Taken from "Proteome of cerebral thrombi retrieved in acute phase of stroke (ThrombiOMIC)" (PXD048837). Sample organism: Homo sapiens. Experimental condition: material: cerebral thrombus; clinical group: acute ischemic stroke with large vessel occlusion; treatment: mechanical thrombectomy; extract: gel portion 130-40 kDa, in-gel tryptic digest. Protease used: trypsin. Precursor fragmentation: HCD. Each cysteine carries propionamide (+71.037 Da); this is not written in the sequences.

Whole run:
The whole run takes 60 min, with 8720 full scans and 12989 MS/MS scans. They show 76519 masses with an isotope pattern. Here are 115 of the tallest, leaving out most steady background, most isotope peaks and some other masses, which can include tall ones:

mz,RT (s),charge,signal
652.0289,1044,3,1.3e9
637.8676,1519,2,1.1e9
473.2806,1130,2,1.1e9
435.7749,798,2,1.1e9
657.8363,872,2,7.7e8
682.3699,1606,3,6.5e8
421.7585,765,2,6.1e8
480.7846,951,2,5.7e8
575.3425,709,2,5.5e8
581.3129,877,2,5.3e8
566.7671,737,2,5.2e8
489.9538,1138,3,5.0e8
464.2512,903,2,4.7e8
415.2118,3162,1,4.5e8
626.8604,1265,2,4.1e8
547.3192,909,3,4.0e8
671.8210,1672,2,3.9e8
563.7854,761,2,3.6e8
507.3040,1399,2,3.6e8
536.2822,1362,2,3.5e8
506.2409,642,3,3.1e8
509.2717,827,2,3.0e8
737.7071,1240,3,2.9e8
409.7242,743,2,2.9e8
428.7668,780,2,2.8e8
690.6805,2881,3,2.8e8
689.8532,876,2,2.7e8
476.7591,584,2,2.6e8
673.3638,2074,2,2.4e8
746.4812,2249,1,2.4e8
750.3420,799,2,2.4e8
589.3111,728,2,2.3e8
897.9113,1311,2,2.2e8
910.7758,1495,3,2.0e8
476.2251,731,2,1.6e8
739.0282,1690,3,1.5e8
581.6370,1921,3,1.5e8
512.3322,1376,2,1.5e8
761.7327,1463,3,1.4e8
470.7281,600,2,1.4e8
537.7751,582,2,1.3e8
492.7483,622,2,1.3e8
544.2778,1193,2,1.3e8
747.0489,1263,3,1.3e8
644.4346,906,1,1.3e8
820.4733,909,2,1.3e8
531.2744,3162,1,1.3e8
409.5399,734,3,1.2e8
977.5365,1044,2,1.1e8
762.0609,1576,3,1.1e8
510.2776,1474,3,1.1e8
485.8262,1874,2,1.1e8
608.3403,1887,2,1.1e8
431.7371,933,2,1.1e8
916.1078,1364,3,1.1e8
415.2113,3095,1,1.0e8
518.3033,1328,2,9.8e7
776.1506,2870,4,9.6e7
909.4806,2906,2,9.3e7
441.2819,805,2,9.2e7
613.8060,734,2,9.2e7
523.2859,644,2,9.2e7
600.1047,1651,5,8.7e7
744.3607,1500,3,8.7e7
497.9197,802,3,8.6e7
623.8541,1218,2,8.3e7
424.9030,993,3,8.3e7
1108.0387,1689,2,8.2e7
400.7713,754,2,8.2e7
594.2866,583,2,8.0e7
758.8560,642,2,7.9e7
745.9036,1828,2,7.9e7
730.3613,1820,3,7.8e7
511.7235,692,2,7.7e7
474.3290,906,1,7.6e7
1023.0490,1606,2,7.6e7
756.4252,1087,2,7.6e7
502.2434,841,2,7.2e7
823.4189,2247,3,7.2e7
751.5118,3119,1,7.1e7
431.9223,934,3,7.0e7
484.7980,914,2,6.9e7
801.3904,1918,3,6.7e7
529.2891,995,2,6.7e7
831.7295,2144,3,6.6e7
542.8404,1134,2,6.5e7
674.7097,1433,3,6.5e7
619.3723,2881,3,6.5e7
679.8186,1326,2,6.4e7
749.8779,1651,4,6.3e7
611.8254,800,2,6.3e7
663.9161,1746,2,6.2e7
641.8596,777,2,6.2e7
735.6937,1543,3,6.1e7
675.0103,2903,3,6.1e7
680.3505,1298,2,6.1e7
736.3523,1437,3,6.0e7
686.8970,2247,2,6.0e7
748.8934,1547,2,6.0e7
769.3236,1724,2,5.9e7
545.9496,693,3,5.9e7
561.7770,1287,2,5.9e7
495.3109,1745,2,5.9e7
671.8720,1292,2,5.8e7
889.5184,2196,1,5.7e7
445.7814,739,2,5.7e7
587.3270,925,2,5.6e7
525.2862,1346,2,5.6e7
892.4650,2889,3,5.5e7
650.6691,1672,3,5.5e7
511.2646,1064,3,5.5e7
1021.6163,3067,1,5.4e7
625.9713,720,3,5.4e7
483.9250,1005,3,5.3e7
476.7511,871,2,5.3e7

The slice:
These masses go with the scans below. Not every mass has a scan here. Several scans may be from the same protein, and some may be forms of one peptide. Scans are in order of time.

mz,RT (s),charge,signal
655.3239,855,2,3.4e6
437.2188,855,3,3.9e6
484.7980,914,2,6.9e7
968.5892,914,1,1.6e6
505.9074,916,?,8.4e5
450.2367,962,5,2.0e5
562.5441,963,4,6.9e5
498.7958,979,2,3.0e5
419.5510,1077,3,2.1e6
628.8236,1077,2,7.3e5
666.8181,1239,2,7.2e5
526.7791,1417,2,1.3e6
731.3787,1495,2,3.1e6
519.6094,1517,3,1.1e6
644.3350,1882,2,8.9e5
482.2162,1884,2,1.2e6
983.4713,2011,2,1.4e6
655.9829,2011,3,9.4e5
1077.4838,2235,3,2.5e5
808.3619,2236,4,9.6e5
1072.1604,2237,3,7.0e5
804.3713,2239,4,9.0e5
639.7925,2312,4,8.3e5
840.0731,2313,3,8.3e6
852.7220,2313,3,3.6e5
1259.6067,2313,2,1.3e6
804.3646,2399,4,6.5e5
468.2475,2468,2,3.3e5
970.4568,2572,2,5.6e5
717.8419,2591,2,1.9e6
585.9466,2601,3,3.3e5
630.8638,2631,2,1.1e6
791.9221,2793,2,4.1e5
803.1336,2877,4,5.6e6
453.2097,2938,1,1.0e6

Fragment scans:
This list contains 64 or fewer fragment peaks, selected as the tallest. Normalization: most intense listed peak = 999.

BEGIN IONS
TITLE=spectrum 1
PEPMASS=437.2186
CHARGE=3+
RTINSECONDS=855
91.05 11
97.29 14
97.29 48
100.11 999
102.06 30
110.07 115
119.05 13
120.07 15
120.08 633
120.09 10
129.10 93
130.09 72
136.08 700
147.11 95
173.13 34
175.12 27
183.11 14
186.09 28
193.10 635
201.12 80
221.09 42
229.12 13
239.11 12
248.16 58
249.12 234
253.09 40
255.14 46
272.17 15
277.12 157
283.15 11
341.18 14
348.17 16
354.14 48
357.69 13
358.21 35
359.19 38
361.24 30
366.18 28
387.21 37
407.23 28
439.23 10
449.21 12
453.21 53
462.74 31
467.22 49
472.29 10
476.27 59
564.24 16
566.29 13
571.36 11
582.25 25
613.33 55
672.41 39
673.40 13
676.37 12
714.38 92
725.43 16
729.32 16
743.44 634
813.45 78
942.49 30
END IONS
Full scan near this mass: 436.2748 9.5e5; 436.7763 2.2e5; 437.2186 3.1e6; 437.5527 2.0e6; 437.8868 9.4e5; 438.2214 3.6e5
Sequences that fit:
* GYFEVTHDITK (99%)
Assigned peaks: 147.11 = y1, 248.16 = y2, 361.24 = y3, 476.27 = y4, 613.33 = y5, 714.38 = y6, 357.69 = y6^2, 813.45 = y7, 407.23 = y7^2, 942.49 = y8, 221.09 = b2, 129.10 = y1-18, 130.09 = y1-17, 462.74 = y8-18^2, 193.10 = a2, 173.13 = int. VT-28, 183.11 = int. VT-18, 201.12 = int. VT, 229.12 = int. EV, 239.11 = int. TH, 249.12 = int. FE-28, 253.09 = int. HD, 277.12 = int. FE, 354.14 = int. THD, 366.18 = int. HDI, 453.21 = int. VTHD, 467.22 = int. EVTH, 102.06 = Imm-E, 110.07 = Imm-H, 120.08 = Imm-F, 136.08 = Imm-Y

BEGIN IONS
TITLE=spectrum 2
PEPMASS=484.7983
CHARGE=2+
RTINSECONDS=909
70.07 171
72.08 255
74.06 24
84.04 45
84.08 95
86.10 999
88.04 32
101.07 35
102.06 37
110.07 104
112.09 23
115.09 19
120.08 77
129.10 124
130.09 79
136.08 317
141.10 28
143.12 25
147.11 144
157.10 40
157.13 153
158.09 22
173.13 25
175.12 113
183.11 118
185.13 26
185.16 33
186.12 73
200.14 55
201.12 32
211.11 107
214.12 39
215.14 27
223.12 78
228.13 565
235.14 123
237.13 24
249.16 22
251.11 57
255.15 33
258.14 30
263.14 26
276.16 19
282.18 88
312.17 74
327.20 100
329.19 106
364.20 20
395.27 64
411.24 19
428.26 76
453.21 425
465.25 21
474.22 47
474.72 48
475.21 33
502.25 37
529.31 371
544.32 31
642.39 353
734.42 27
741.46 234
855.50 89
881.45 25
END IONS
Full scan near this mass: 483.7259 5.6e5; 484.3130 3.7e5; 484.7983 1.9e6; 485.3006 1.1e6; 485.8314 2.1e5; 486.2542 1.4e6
Sequences that fit:
* LNVITVGPR (99%)
Assigned peaks: 175.12 = y1, 329.19 = y3, 428.26 = y4, 529.31 = y5, 642.39 = y6, 741.46 = y7, 855.50 = y8, 228.13 = b2, 327.20 = b3, 158.09 = y1-17, 255.15 = y2-17, 312.17 = y3-17, 411.24 = y4-17, 211.11 = b2-17, 200.14 = a2, 129.10 = int. VG-28, 157.10 = int. VG, 173.13 = int. TV-28, 183.11 = int. TV-18, 186.12 = int. NV-28, 201.12 = int. TV, 214.12 = int. NV, 215.14 = int. IT, 258.14 = int. TVG, 70.07 = Imm-P, 72.08 = Imm-V, 74.06 = Imm-T, 86.10 = Imm-L/I, 112.09 = Imm-R-17

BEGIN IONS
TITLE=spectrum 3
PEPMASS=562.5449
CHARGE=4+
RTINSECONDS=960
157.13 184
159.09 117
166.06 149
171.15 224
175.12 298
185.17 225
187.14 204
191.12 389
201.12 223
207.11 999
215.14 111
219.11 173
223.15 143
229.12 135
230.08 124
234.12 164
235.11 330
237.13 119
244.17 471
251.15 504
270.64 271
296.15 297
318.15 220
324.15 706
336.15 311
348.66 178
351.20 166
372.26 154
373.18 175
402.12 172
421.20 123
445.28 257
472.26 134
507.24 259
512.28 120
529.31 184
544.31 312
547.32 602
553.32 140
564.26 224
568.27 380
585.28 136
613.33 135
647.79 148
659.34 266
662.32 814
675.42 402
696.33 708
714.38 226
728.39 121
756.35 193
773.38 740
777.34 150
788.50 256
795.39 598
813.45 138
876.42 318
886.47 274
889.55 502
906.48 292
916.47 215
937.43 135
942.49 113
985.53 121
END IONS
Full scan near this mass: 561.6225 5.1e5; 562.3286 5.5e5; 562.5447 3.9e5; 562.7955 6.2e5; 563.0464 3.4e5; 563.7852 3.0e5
Relative to scan 1, the neutral mass is about 937.52 Da heavier. Recurring here: scan 1's y5, y6, y7 and y8.
Sequences that fit:
* VVHAKGAGAFGYFEVTHDITK (90%)
Assigned peaks: 613.33 = y5, 714.38 = y6, 813.45 = y7, 942.49 = y8, 886.47 = b17^2, 171.15 = a2
Likely interfering peptide: SFTIKPVGFK (2+), giving 235.11 = b2, 336.15 = b3, 351.20 = y3, 547.32 = y5, 675.42 = y6, 788.50 = y7, 889.55 = y8

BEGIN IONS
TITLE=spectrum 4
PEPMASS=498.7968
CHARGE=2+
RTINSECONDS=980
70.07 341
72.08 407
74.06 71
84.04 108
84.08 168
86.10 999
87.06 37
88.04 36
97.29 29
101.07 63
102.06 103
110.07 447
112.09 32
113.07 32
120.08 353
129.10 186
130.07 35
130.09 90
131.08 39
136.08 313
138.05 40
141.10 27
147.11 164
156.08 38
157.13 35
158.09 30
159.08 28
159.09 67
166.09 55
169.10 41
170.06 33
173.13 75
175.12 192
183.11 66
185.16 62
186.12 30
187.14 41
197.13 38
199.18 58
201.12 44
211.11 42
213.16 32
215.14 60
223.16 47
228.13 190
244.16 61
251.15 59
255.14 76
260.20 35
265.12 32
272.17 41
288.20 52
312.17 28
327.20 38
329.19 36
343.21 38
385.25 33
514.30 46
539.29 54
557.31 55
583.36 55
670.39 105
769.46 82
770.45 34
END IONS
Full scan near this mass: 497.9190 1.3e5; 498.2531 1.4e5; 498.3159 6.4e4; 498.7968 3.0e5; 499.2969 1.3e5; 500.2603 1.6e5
Compared with scan 2, this peptide measures about 28.00 Da heavier. Recurring here: that scan's b2, b3, y1 and y3. Moved by the same mass: scan 2's y5 to 557.31, y6 to 670.39, y7 to 769.46.
Sequences that fit:
* LNVIT[Formyl]VGPR (90%)
Assigned peaks: 175.12 = y1, 272.17 = y2, 329.19 = y3, 557.31 = y5, 670.39 = y6, 769.46 = y7, 228.13 = b2, 327.20 = b3, 158.09 = y1-17, 255.14 = y2-17, 312.17 = y3-17, 539.29 = y5-18, 211.11 = b2-17, 185.16 = int. VI-28, 213.16 = int. VI, 70.07 = Imm-P, 72.08 = Imm-V, 86.10 = Imm-L/I, 87.06 = Imm-N, 112.09 = Imm-R-17

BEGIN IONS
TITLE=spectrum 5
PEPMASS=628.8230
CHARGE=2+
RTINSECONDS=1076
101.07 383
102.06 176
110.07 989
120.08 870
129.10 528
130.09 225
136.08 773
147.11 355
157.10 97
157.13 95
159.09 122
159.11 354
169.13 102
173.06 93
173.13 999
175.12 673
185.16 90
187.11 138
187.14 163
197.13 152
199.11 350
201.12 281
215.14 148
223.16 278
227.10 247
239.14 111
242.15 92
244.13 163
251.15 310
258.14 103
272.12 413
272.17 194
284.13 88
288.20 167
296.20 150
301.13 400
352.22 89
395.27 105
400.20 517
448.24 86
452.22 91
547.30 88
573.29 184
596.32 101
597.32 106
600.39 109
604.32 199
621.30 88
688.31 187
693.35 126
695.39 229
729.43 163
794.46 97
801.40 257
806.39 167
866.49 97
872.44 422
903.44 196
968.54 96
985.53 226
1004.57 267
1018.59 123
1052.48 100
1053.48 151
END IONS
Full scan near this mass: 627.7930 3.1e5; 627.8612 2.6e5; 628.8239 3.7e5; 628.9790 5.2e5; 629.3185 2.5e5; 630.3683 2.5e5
Sequences that fit:
* DGVLALDNFHR (99%)
Assigned peaks: 175.12 = y1, 573.29 = y4, 688.31 = y5, 801.40 = y6, 872.44 = y7, 985.53 = y8, 173.06 = b2, 272.12 = b3, 244.13 = a3, 110.07 = Imm-H, 120.08 = Imm-F

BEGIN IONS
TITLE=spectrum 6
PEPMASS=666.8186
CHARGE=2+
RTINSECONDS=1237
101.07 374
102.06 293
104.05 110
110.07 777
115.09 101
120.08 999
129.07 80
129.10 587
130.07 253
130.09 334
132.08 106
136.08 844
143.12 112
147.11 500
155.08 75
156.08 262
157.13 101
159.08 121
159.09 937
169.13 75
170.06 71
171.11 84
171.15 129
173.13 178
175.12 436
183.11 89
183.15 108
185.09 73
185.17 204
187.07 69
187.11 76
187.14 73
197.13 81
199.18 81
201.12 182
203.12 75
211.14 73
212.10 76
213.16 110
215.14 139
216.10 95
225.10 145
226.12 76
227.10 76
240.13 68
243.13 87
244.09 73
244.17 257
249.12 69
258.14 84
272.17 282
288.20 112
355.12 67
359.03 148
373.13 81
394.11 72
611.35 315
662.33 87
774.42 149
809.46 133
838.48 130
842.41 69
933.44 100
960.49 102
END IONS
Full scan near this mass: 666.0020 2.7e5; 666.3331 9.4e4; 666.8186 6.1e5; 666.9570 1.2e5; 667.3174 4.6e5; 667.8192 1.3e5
Sequences that fit:
* EDQWYPLEPR (90%)
Assigned peaks: 175.12 = y1, 272.17 = y2, 611.35 = y5, 774.42 = y6, 960.49 = y7, 373.13 = b3, 355.12 = b3-18, 102.06 = a1, 101.07 = Imm-Q, 136.08 = Imm-Y, 159.09 = Imm-W

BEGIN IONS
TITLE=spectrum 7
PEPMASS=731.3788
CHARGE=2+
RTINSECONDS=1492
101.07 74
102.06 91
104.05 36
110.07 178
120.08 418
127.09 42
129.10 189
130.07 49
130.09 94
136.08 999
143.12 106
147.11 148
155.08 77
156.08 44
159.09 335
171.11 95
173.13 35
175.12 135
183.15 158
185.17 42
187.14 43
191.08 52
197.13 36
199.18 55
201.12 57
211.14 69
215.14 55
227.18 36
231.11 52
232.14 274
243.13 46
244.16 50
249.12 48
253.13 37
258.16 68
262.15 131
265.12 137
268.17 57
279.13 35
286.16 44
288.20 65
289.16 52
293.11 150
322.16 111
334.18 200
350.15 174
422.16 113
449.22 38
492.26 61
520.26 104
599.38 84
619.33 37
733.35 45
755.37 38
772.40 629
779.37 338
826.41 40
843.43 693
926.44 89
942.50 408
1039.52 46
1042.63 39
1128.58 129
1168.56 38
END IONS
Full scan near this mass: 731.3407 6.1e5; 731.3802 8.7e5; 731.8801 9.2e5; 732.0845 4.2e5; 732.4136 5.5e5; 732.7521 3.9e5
Sequences that fit:
* GLYWVAPLNTDGR (99%)
Assigned peaks: 175.12 = y1, 232.14 = y2, 772.40 = y7, 843.43 = y8, 942.50 = y9, 1128.58 = y10, 171.11 = b2, 334.18 = b3, 520.26 = b4, 755.37 = y7-17, 826.41 = y8-17, 143.12 = a2, 492.26 = a4, 183.15 = int. PL-28, 211.14 = int. PL, 258.16 = int. WV-28, 268.17 = int. VAP, 286.16 = int. WV, 322.16 = int. YW-28, 350.15 = int. YW, 449.22 = int. YWV, 136.08 = Imm-Y, 159.09 = Imm-W

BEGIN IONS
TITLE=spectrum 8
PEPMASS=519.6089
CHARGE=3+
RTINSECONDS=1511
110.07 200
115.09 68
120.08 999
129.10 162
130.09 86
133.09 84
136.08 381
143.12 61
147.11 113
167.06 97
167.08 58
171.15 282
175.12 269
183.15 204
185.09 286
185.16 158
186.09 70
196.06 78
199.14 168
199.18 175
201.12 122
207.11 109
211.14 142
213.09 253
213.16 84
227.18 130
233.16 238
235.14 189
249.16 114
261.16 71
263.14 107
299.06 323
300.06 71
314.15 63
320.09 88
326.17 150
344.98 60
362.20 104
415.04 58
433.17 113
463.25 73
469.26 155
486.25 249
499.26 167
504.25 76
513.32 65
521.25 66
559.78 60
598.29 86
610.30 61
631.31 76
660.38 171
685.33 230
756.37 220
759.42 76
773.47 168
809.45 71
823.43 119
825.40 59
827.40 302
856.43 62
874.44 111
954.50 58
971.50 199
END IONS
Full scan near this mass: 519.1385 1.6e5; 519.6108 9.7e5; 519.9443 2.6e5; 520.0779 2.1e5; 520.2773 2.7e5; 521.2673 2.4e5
Sequences that fit:
* DPILFPS[Formyl]FIHSQK (90%)
Assigned peaks: 147.11 = y1, 362.20 = y3, 499.26 = y4, 759.42 = y6, 874.44 = y7, 971.50 = y8, 486.25 = y8^2, 559.78 = y9^2, 213.09 = b2, 326.17 = b3, 129.10 = y1-18, 130.09 = y1-17, 856.43 = y7-18, 185.09 = a2, 610.30 = int. PS[Formyl]FIH, 110.07 = Imm-H, 120.08 = Imm-F

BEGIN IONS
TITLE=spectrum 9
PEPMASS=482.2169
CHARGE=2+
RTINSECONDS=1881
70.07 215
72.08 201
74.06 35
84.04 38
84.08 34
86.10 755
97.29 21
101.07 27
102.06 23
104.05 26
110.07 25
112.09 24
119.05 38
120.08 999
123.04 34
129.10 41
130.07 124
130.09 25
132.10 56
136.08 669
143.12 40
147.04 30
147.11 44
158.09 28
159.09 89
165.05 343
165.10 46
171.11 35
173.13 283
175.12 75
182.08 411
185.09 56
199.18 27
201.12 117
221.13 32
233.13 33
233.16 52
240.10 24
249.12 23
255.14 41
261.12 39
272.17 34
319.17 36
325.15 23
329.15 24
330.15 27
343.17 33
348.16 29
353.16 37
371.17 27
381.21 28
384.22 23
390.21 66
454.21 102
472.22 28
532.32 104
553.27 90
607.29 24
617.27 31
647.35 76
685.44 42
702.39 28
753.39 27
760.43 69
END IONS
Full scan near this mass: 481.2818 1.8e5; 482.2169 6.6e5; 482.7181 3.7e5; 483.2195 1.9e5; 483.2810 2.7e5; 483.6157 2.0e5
Sequences that fit: not identified

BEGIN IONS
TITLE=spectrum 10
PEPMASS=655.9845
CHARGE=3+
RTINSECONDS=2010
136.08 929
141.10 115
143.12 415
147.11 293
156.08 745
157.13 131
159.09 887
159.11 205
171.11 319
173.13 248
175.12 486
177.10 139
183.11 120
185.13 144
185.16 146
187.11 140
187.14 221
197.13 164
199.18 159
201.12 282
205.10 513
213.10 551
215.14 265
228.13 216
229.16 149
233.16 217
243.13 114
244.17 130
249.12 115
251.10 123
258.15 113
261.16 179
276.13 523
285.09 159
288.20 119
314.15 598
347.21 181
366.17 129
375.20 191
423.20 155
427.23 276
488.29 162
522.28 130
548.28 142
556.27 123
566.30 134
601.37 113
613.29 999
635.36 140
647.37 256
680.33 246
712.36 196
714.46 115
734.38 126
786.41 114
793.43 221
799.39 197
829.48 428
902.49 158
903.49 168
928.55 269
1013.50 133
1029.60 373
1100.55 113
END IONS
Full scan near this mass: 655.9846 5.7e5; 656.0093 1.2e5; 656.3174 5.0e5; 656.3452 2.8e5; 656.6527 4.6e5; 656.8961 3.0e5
Sequences that fit:
* FGAVFLWDSGSSVGEITGH (99%)
Assigned peaks: 156.08 = y1, 213.10 = y2, 314.15 = y3, 427.23 = y4, 556.27 = y5, 613.29 = y6, 712.36 = y7, 799.39 = y8, 205.10 = b2, 276.13 = b3, 375.20 = b4, 635.36 = b6, 177.10 = a2, 347.21 = a4, 228.13 = int. GAV, 159.09 = Imm-W

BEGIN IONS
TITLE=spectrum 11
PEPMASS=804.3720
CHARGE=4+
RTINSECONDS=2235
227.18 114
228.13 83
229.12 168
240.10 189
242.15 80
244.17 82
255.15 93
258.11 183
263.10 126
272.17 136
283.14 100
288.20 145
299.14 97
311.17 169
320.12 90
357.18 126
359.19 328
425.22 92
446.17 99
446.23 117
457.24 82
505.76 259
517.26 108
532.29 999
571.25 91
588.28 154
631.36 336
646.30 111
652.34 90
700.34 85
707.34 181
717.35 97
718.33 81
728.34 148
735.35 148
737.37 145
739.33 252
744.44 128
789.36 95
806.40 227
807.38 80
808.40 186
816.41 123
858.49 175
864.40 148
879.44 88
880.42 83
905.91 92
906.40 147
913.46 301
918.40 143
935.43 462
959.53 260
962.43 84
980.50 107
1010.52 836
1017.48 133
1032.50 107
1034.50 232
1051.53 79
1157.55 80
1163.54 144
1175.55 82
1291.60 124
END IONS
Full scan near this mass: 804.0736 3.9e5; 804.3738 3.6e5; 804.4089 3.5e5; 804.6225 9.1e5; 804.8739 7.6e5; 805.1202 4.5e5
Sequences that fit:
* NPVNYFAEVEQIAFDPSNMPPGIEASPDK and a potassium ion in place of a proton (+37.956 Da), position not fixed by the fragments (90%)
Assigned peaks: 359.19 = y3, 446.23 = y4, 517.26 = y5, 646.30 = y6, 816.41 = y8, 913.46 = y9, 457.24 = y9^2, 1010.52 = y10, 505.76 = y10^2, 905.91 = y17^2, 962.43 = y18^2, 311.17 = b3, 425.22 = b4, 588.28 = b5, 735.35 = b6, 806.40 = b7, 935.43 = b8, 1034.50 = b9, 1163.54 = b10, 1291.60 = b11, 571.25 = b5-17, 718.33 = b6-17, 789.36 = b7-17, 918.40 = b8-17, 1017.48 = b9-17, 229.12 = int. EV, 240.10 = int. EQ-18, 242.15 = int. QI, 258.11 = int. EQ, 299.14 = int. PSN, 357.18 = int. VEQ, 906.40 = y17^2 M+1

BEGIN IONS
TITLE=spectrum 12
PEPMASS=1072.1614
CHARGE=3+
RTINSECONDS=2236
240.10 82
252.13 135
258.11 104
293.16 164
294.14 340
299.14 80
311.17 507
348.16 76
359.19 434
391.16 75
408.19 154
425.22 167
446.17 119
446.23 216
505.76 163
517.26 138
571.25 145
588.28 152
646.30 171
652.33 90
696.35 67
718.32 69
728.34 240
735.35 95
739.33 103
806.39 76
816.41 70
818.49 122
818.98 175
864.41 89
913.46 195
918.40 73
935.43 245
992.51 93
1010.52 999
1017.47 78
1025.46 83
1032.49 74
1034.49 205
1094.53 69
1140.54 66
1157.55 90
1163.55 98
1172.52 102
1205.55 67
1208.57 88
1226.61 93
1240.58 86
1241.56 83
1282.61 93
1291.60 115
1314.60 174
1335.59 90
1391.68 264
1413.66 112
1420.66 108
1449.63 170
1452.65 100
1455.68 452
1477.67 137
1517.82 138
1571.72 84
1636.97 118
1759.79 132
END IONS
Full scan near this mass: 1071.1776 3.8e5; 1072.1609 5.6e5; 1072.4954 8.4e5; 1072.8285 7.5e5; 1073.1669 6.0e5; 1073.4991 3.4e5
Same neutral mass as scan 11, at another charge and at about the same time. A modification may sit on another residue here, which would move the fragments between the two sites. Shared peaks include that scan's y3, y4, y5, y6, y8, y9, y10 and y10^2.
Sequences that fit:
* NPVNYFAEVEQIAFDPSNM[Oxidation]PPGIEASPDK plus a sodium ion in place of a proton (+21.982 Da), site not determined (90%)
Assigned peaks: 359.19 = y3, 446.23 = y4, 517.26 = y5, 646.30 = y6, 816.41 = y8, 913.46 = y9, 1010.52 = y10, 505.76 = y10^2, 1157.55 = y11, 1455.68 = y14, 728.34 = y14^2, 1140.54 = y21^2, 1240.58 = y23^2, 1452.65 = y26^2, 311.17 = b3, 588.28 = b5, 735.35 = b6, 806.39 = b7, 935.43 = b8, 1034.49 = b9, 1291.60 = b11, 1759.79 = b15, 992.51 = y10-18, 1391.68 = y14-64, 696.35 = y14-64^2, 1208.57 = y23-64^2, 1420.66 = y26-64^2, 293.16 = b3-18, 294.14 = b3-17, 408.19 = b4-17, 571.25 = b5-17, 718.32 = b6-17, 918.40 = b8-17, 1017.47 = b9-17, 240.10 = int. EQ-18, 252.13 = int. PPG, 258.11 = int. EQ, 299.14 = int. PSN, 348.16 = int. FAE, 446.17 = int. PSNM[Oxidation]

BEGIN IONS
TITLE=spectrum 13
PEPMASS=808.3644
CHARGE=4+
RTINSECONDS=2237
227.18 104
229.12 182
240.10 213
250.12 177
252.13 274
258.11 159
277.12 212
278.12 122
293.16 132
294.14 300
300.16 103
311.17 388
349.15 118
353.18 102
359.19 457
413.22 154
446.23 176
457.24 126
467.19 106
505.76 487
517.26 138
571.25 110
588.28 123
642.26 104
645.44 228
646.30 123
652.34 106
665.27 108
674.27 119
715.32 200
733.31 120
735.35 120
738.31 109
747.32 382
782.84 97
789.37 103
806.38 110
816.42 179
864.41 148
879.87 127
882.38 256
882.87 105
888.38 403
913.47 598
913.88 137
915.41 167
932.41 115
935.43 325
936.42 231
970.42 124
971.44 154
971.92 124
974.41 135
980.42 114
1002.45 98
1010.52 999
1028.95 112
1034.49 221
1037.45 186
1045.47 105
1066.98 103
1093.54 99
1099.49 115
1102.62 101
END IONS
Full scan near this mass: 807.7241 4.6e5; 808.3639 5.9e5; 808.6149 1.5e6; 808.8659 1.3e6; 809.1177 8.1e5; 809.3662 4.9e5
Relative to scan 11, the neutral mass is about 15.97 Da heavier. Recurring here: that scan's y4, y5, y6, y8, y9, y9^2, y10 and y10^2. Shifted by that mass, divided by the ion's charge: scan 11's y17^2 to 913.88.
Sequences that fit:
* NPVNYFAEVEQIAFDPSNM[Oxidation]PPGIEASPDK + a potassium ion in place of a proton (+37.956 Da) (site open) (90%)
Assigned peaks: 359.19 = y3, 446.23 = y4, 517.26 = y5, 646.30 = y6, 816.42 = y8, 913.47 = y9, 457.24 = y9^2, 1010.52 = y10, 505.76 = y10^2, 913.88 = y17^2, 311.17 = b3, 588.28 = b5, 735.35 = b6, 806.38 = b7, 935.43 = b8, 1034.49 = b9, 293.16 = b3-18, 294.14 = b3-17, 571.25 = b5-17, 789.37 = b7-17, 229.12 = int. EV, 240.10 = int. EQ-18, 250.12 = int. NY-28, 252.13 = int. PPG, 258.11 = int. EQ, 278.12 = int. NY

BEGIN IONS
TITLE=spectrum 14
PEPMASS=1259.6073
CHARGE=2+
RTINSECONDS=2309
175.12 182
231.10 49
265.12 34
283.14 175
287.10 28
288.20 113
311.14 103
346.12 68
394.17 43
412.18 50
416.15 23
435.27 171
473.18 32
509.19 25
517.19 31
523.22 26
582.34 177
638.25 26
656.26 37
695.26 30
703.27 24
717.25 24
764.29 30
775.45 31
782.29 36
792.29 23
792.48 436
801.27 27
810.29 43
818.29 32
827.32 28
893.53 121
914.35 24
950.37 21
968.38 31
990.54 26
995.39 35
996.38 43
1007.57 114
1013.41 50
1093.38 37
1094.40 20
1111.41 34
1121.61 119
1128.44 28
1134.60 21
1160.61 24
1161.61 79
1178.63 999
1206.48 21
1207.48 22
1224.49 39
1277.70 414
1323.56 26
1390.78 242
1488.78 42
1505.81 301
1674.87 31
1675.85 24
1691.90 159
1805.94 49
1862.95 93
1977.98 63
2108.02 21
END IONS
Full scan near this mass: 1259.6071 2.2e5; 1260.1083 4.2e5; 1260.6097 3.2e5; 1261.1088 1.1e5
Sequences that fit:
* FYTEDGNWDLVGNNTPIFFIR (99%)
Assigned peaks: 175.12 = y1, 288.20 = y2, 435.27 = y3, 582.34 = y4, 792.48 = y6, 893.53 = y7, 1007.57 = y8, 1121.61 = y9, 1178.63 = y10, 1277.70 = y11, 1390.78 = y12, 1505.81 = y13, 1691.90 = y14, 1805.94 = y15, 1862.95 = y16, 1977.98 = y17, 311.14 = b2, 412.18 = b3, 656.26 = b5, 827.32 = b7, 1013.41 = b8, 1128.44 = b9, 775.45 = y6-17, 990.54 = y8-17, 1161.61 = y10-17, 1488.78 = y13-17, 1674.87 = y14-17, 394.17 = b3-18, 523.22 = b4-18, 638.25 = b5-18, 695.26 = b6-18, 810.29 = b7-17, 995.39 = b8-18, 996.38 = b8-17, 1111.41 = b9-17, 1224.49 = b10-17, 1323.56 = b11-17, 283.14 = a2, 231.10 = int. TE, 265.12 = int. YT, 287.10 = int. DGN, 346.12 = int. TED, 473.18 = int. DGNW, 509.19 = int. YTED

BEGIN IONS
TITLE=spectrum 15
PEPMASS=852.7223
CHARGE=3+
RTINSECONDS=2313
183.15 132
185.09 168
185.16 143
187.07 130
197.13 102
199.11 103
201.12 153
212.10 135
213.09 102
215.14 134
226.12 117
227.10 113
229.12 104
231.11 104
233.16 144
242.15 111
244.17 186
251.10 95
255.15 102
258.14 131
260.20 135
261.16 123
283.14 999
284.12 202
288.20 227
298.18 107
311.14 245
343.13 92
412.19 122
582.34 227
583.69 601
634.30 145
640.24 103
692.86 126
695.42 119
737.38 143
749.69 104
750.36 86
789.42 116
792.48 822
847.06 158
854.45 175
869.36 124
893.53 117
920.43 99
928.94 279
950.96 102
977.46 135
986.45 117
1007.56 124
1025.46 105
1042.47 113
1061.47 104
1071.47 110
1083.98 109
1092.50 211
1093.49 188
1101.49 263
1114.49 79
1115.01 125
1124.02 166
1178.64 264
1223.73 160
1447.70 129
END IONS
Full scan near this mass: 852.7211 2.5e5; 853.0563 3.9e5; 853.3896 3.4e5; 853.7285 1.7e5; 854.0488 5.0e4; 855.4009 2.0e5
Relative to scan 14, the neutral mass is about 37.95 Da heavier. The peaks in common include that scan's b2, b3, y2, y4, y6, y7, y8 and y10.
Sequences that fit:
* FYTEDGNWDLVGNNTPIFFIR with a calcium ion in place of two protons (+37.947 Da); the site is not settled (90%)
Assigned peaks: 288.20 = y2, 582.34 = y4, 695.42 = y5, 792.48 = y6, 893.53 = y7, 1007.56 = y8, 1178.64 = y10, 950.96 = y16^2, 311.14 = b2, 412.19 = b3, 1114.49 = y19-18^2, 1115.01 = y19-17^2, 283.14 = a2, 847.06 = parent-17^3

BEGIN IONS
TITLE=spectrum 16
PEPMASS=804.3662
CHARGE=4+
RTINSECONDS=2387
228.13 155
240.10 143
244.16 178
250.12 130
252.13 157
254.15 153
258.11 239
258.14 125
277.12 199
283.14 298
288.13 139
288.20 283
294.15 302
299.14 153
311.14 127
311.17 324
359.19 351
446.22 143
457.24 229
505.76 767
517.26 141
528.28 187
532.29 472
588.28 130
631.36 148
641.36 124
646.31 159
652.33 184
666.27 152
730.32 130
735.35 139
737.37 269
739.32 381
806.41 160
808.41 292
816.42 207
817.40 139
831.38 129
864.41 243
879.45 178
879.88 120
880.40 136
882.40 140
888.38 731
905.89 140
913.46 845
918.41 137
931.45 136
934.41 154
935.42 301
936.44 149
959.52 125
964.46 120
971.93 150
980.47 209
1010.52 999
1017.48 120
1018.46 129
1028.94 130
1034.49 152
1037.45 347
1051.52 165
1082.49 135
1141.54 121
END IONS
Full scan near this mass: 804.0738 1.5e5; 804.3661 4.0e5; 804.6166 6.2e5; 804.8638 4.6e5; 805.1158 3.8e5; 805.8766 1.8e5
Same precursor as scan 11, but 3 min later. Shared peaks include that scan's y5, y6, y8, y9, y9^2, y10, y10^2 and y17^2.
Sequences that fit:
* NPVNYFAEVEQIAFDPSNMPPGIEASPDK and a potassium ion in place of a proton (+37.956 Da), position not fixed by the fragments (90%)
Assigned peaks: 359.19 = y3, 446.22 = y4, 517.26 = y5, 646.31 = y6, 816.42 = y8, 913.46 = y9, 457.24 = y9^2, 1010.52 = y10, 505.76 = y10^2, 1141.54 = y11, 905.89 = y17^2, 311.17 = b3, 588.28 = b5, 735.35 = b6, 935.42 = b8, 1034.49 = b9, 294.15 = b3-17, 918.41 = b8-17, 1017.48 = b9-17, 252.13 = int. PPG, 299.14 = int. PSN

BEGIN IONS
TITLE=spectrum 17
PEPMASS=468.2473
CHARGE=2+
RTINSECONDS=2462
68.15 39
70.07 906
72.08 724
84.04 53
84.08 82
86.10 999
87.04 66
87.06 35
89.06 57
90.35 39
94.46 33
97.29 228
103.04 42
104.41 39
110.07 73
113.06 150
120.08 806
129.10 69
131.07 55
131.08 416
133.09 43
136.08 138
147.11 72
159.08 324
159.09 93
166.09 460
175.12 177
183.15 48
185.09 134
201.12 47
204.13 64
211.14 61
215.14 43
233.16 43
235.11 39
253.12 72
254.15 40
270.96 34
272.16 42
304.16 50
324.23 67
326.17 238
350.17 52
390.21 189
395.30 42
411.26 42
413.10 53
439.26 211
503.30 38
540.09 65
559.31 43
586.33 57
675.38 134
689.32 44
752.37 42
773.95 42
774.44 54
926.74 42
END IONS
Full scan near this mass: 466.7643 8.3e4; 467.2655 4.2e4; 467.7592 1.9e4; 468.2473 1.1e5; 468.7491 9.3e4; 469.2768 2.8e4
Against scan 8, the neutral mass is about 621.32 Da lighter. The peaks in common include scan 8's b3. Moved by the same mass: scan 8's y7 to 253.12 (y2 here), y8 to 350.17 (y3 here).
Sequences that fit:
* DPILFPSF (95%)
Assigned peaks: 166.09 = y1, 253.12 = y2, 350.17 = y3, 326.17 = b3, 439.26 = b4, 586.33 = b5, 235.11 = y2-18, 185.09 = a2, 411.26 = a4, 183.15 = int. PI-28, 211.14 = int. PI, 324.23 = int. PIL, 70.07 = Imm-P, 86.10 = Imm-L/I, 120.08 = Imm-F

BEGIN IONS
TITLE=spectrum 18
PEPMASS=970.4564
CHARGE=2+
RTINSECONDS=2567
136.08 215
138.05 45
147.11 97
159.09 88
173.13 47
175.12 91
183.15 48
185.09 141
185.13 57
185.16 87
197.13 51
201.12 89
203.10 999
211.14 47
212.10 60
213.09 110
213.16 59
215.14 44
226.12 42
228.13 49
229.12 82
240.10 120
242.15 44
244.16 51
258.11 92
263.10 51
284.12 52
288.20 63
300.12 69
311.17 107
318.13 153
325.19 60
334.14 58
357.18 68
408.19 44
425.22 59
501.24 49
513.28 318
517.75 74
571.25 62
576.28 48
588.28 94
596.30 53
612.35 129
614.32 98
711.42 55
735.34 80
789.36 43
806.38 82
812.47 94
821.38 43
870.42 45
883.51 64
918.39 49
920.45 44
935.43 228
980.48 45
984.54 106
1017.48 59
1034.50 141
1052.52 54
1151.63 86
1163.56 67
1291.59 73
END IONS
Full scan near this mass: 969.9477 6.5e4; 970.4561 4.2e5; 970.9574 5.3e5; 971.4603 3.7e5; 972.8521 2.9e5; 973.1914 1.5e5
Sequences that fit:
* NPVNYFAEVEQIAFDPS (50%)
* NPVNYFAEVEQLAFDPS (50%)
The sequence fits with Ile and with Leu.
Assigned peaks (first sequence): 203.10 = y2, 318.13 = y3, 212.10 = b2, 311.17 = b3, 425.22 = b4, 588.28 = b5, 735.34 = b6, 806.38 = b7, 935.43 = b8, 1034.50 = b9, 1163.56 = b10, 1291.59 = b11, 185.09 = y2-18, 300.12 = y3-18, 408.19 = b4-17, 571.25 = b5-17, 789.36 = b7-17, 918.39 = b8-17, 1017.48 = b9-17, 185.13 = int. IA, 197.13 = int. PV, 201.12 = int. EV-28, 213.09 = int. DP, 229.12 = int. EV, 240.10 = int. EQ-18, 242.15 = int. QI, 258.11 = int. EQ, 263.10 = int. FD, 334.14 = int. AFD, 357.18 = int. VEQ, 136.08 = Imm-Y

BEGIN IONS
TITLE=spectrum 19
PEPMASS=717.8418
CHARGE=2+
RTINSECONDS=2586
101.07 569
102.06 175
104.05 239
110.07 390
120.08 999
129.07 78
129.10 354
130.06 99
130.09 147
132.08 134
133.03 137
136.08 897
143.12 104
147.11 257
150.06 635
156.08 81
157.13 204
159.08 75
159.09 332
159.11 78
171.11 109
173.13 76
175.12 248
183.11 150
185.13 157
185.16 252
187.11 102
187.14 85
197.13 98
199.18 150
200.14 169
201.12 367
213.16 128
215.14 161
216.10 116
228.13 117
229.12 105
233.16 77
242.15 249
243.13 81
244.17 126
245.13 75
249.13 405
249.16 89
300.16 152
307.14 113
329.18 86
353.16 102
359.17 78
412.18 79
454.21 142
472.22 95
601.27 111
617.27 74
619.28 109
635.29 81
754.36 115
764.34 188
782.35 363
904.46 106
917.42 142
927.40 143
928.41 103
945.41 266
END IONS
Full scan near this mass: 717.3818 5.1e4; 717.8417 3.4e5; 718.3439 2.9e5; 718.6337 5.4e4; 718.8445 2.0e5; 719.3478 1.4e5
Sequences that fit:
* YPSWTFYIQVM (99%)
Assigned peaks: 150.06 = y1, 249.13 = y2, 635.29 = b5, 782.35 = b6, 945.41 = b7, 359.17 = y3-18, 617.27 = b5-18, 764.34 = b6-18, 927.40 = b7-18, 754.36 = a6, 917.42 = a7, 412.18 = int. TFY, 472.22 = int. PSWT, 619.28 = int. PSWTF, 101.07 = Imm-Q, 104.05 = Imm-M, 120.08 = Imm-F, 136.08 = Imm-Y, 159.09 = Imm-W

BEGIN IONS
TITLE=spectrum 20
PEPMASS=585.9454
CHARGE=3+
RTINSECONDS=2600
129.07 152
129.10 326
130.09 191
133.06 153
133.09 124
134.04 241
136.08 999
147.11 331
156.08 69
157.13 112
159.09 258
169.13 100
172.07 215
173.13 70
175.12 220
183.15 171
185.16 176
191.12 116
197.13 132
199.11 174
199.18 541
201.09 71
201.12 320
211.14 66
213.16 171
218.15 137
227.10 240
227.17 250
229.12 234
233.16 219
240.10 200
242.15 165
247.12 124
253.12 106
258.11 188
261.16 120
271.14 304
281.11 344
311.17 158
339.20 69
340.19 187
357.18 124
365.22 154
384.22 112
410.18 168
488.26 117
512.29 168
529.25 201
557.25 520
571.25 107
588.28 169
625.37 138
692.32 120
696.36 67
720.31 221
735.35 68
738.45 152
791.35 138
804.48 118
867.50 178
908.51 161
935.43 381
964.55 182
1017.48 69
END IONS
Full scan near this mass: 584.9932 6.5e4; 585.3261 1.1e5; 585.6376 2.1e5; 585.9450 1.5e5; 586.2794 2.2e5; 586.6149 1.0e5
Sequences that fit:
* NPVNYFAEVEQIAFD (45%)
* NPVNYFAEVEQLAFD (45%)
The sequence fits with Ile and with Leu.
Assigned peaks (first sequence): 134.04 = y1, 281.11 = y2, 311.17 = b3, 588.28 = b5, 735.35 = b6, 935.43 = b8, 571.25 = b5-17, 1017.48 = b9-17, 357.18 = int. VEQ, 136.08 = Imm-Y

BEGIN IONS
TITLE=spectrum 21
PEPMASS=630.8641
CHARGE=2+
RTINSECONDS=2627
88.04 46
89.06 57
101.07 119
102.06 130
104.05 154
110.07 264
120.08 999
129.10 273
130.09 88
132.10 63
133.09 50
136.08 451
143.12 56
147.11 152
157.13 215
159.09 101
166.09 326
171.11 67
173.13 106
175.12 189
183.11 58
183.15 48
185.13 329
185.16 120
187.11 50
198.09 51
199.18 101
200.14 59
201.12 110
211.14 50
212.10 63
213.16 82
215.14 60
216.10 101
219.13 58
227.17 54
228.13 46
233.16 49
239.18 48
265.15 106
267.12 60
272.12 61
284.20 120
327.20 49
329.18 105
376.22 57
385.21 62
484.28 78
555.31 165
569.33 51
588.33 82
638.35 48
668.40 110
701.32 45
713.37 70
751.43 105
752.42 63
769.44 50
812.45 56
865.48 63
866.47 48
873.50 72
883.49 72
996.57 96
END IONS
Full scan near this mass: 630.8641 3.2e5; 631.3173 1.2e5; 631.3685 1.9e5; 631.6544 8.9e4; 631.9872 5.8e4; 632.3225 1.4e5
Sequences that fit:
* LAVAEALTNLVF (99%)
Assigned peaks: 166.09 = y1, 265.15 = y2, 185.13 = b2, 284.20 = b3, 484.28 = b5, 555.31 = b6, 668.40 = b7, 769.44 = b8, 883.49 = b9, 996.57 = b10, 751.43 = b8-18, 865.48 = b9-18, 866.47 = b9-17, 157.13 = a2, 272.12 = int. AEA, 327.20 = int. NLV, 329.18 = int. LTN, 385.21 = int. AEAL, 102.06 = Imm-E, 120.08 = Imm-F

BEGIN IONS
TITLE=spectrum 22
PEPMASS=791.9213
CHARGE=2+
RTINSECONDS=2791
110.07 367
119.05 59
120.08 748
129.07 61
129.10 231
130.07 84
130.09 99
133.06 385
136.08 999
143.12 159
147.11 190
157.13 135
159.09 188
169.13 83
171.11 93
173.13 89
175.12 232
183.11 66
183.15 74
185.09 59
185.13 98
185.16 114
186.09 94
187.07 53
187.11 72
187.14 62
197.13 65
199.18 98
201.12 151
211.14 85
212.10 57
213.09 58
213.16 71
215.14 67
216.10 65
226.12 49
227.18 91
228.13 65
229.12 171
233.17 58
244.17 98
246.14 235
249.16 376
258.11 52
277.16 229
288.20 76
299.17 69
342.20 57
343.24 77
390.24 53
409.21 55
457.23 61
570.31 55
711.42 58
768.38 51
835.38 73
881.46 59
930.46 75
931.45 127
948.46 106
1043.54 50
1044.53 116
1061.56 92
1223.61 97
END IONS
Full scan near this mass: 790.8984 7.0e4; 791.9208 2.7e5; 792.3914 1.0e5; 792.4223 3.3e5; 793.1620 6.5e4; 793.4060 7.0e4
Sequences that fit:
* LYNTLDDLLLYIN (99%)
Assigned peaks: 133.06 = y1, 246.14 = y2, 409.21 = y3, 277.16 = b2, 835.38 = b7, 948.46 = b8, 1061.56 = b9, 228.13 = y2-18, 229.12 = y2-17, 930.46 = b8-18, 931.45 = b8-17, 1043.54 = b9-18, 1044.53 = b9-17, 249.16 = a2, 342.20 = int. DLL, 390.24 = int. LLY, 457.23 = int. LDDL, 136.08 = Imm-Y

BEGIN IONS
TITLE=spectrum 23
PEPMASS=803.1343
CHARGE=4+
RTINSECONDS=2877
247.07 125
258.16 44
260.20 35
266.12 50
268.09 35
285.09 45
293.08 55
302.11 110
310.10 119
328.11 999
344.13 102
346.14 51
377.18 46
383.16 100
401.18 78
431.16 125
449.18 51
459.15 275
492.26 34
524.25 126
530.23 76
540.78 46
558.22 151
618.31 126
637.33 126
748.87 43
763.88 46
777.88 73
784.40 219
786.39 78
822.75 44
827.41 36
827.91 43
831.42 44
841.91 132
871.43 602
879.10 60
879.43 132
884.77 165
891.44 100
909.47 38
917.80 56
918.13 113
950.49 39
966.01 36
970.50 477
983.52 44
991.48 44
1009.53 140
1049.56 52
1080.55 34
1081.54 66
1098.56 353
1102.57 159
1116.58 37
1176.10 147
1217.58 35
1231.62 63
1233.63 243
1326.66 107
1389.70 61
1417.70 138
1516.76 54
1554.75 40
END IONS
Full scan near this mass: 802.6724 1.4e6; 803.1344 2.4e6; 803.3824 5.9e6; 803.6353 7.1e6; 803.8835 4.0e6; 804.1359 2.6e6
Sequences that fit:
* DPDMVWDFWSLRPESLHQVSFLFSDR (99%)
Assigned peaks: 377.18 = y3, 524.25 = y4, 637.33 = y5, 784.40 = y6, 871.43 = y7, 970.50 = y8, 1098.56 = y9, 618.31 = y10^2, 831.42 = y14^2, 909.47 = y15^2, 966.01 = y16^2, 1009.53 = y17^2, 1102.57 = y18^2, 1176.10 = y19^2, 1233.63 = y20^2, 822.75 = y20^3, 1326.66 = y21^2, 884.77 = y21^3, 917.80 = y22^3, 328.11 = b3, 459.15 = b4, 558.22 = b5, 1080.55 = y9-18, 1081.54 = y9-17, 540.78 = y9-18^2, 310.10 = b3-18, 431.16 = a4, 530.23 = a5, 247.07 = int. DM, 266.12 = int. HQ, 302.11 = int. WD, 344.13 = int. PDM, 346.14 = int. DMV, 401.18 = int. VWD, 449.18 = int. WDF, 918.13 = y22^3 M+1

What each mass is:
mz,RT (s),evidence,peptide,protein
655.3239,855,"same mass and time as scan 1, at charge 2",GYFEVTHDITK,CAT
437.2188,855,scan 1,GYFEVTHDITK,CAT
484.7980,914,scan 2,LNVITVGPR,CAT
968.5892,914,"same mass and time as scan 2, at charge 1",LNVITVGPR,CAT
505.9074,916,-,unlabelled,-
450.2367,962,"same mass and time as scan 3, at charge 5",VVHAKGAGAFGYFEVTHDITK,CAT
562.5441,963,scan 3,VVHAKGAGAFGYFEVTHDITK,CAT
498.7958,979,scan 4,LNVIT[Formyl]VGPR,CAT
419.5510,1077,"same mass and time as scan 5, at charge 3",DGVLALDNFHR,UNC13D
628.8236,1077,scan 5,DGVLALDNFHR,UNC13D
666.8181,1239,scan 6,EDQWYPLEPR,UNC13D
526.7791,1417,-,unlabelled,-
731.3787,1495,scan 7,GLYWVAPLNTDGR,OLFM4
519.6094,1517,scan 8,DPILFPS[Formyl]FIHSQK,CAT
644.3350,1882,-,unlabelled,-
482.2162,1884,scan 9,unlabelled,-
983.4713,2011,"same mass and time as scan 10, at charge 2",FGAVFLWDSGSSVGEITGH,WDR1
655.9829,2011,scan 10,FGAVFLWDSGSSVGEITGH,WDR1
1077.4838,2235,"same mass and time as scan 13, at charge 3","NPVNYFAEVEQIAFDPSNM[Oxidation]PPGIEASPDK plus a potassium ion in place of a proton (+37.956 Da), site not determined",CAT
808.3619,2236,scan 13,NPVNYFAEVEQIAFDPSNM[Oxidation]PPGIEASPDK with a potassium ion in place of a proton (+37.956 Da); the site is not settled,CAT
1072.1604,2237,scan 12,"NPVNYFAEVEQIAFDPSNM[Oxidation]PPGIEASPDK, carrying a sodium ion in place of a proton (+21.982 Da) at an undetermined site",CAT
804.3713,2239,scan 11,"NPVNYFAEVEQIAFDPSNMPPGIEASPDK, carrying a potassium ion in place of a proton (+37.956 Da) at an undetermined site",CAT
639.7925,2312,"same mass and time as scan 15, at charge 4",FYTEDGNWDLVGNNTPIFFIR with a calcium ion in place of two protons (+37.947 Da) (unlocalised),CAT
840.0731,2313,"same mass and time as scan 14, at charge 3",FYTEDGNWDLVGNNTPIFFIR,CAT
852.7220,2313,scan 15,"FYTEDGNWDLVGNNTPIFFIR, carrying a calcium ion in place of two protons (+37.947 Da) at an undetermined site",CAT
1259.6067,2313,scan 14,FYTEDGNWDLVGNNTPIFFIR,CAT
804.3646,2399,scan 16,NPVNYFAEVEQIAFDPSNMPPGIEASPDK + a potassium ion in place of a proton (+37.956 Da) (site open),CAT
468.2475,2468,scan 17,DPILFPSF,CAT
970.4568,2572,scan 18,NPVNYFAEVEQIAFDPS (I or L uncertain),CAT
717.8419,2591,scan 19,YPSWTFYIQVM,CAT
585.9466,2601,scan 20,NPVNYFAEVEQIAFD (I or L uncertain),CAT
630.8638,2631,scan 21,LAVAEALTNLVF,PFAS
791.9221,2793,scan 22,LYNTLDDLLLYIN,OLFM4
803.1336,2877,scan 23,DPDMVWDFWSLRPESLHQVSFLFSDR,CAT
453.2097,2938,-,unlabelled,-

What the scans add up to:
- Scans 1, 2, 3, 4, 8, 11, 12, 13, 14, 15, 16, 17, 18, 19, 20 and 23: 11 peptides of Catalase (CAT, P04040). These scans cover residues 39-47, 73-93, 136-169, 178-203, 274-284 and 321-349 of its 527 residues.
- Scans 5 and 6: 2 peptides of Protein unc-13 homolog D (UNC13D, Q70J99). These scans cover residues 257-266 and 577-587 of its 1090 residues.
- Scans 7 and 22: 2 peptides of Olfactomedin-4 (OLFM4, Q6UX06). These scans cover residues 286-298 and 305-317 of its 510 residues.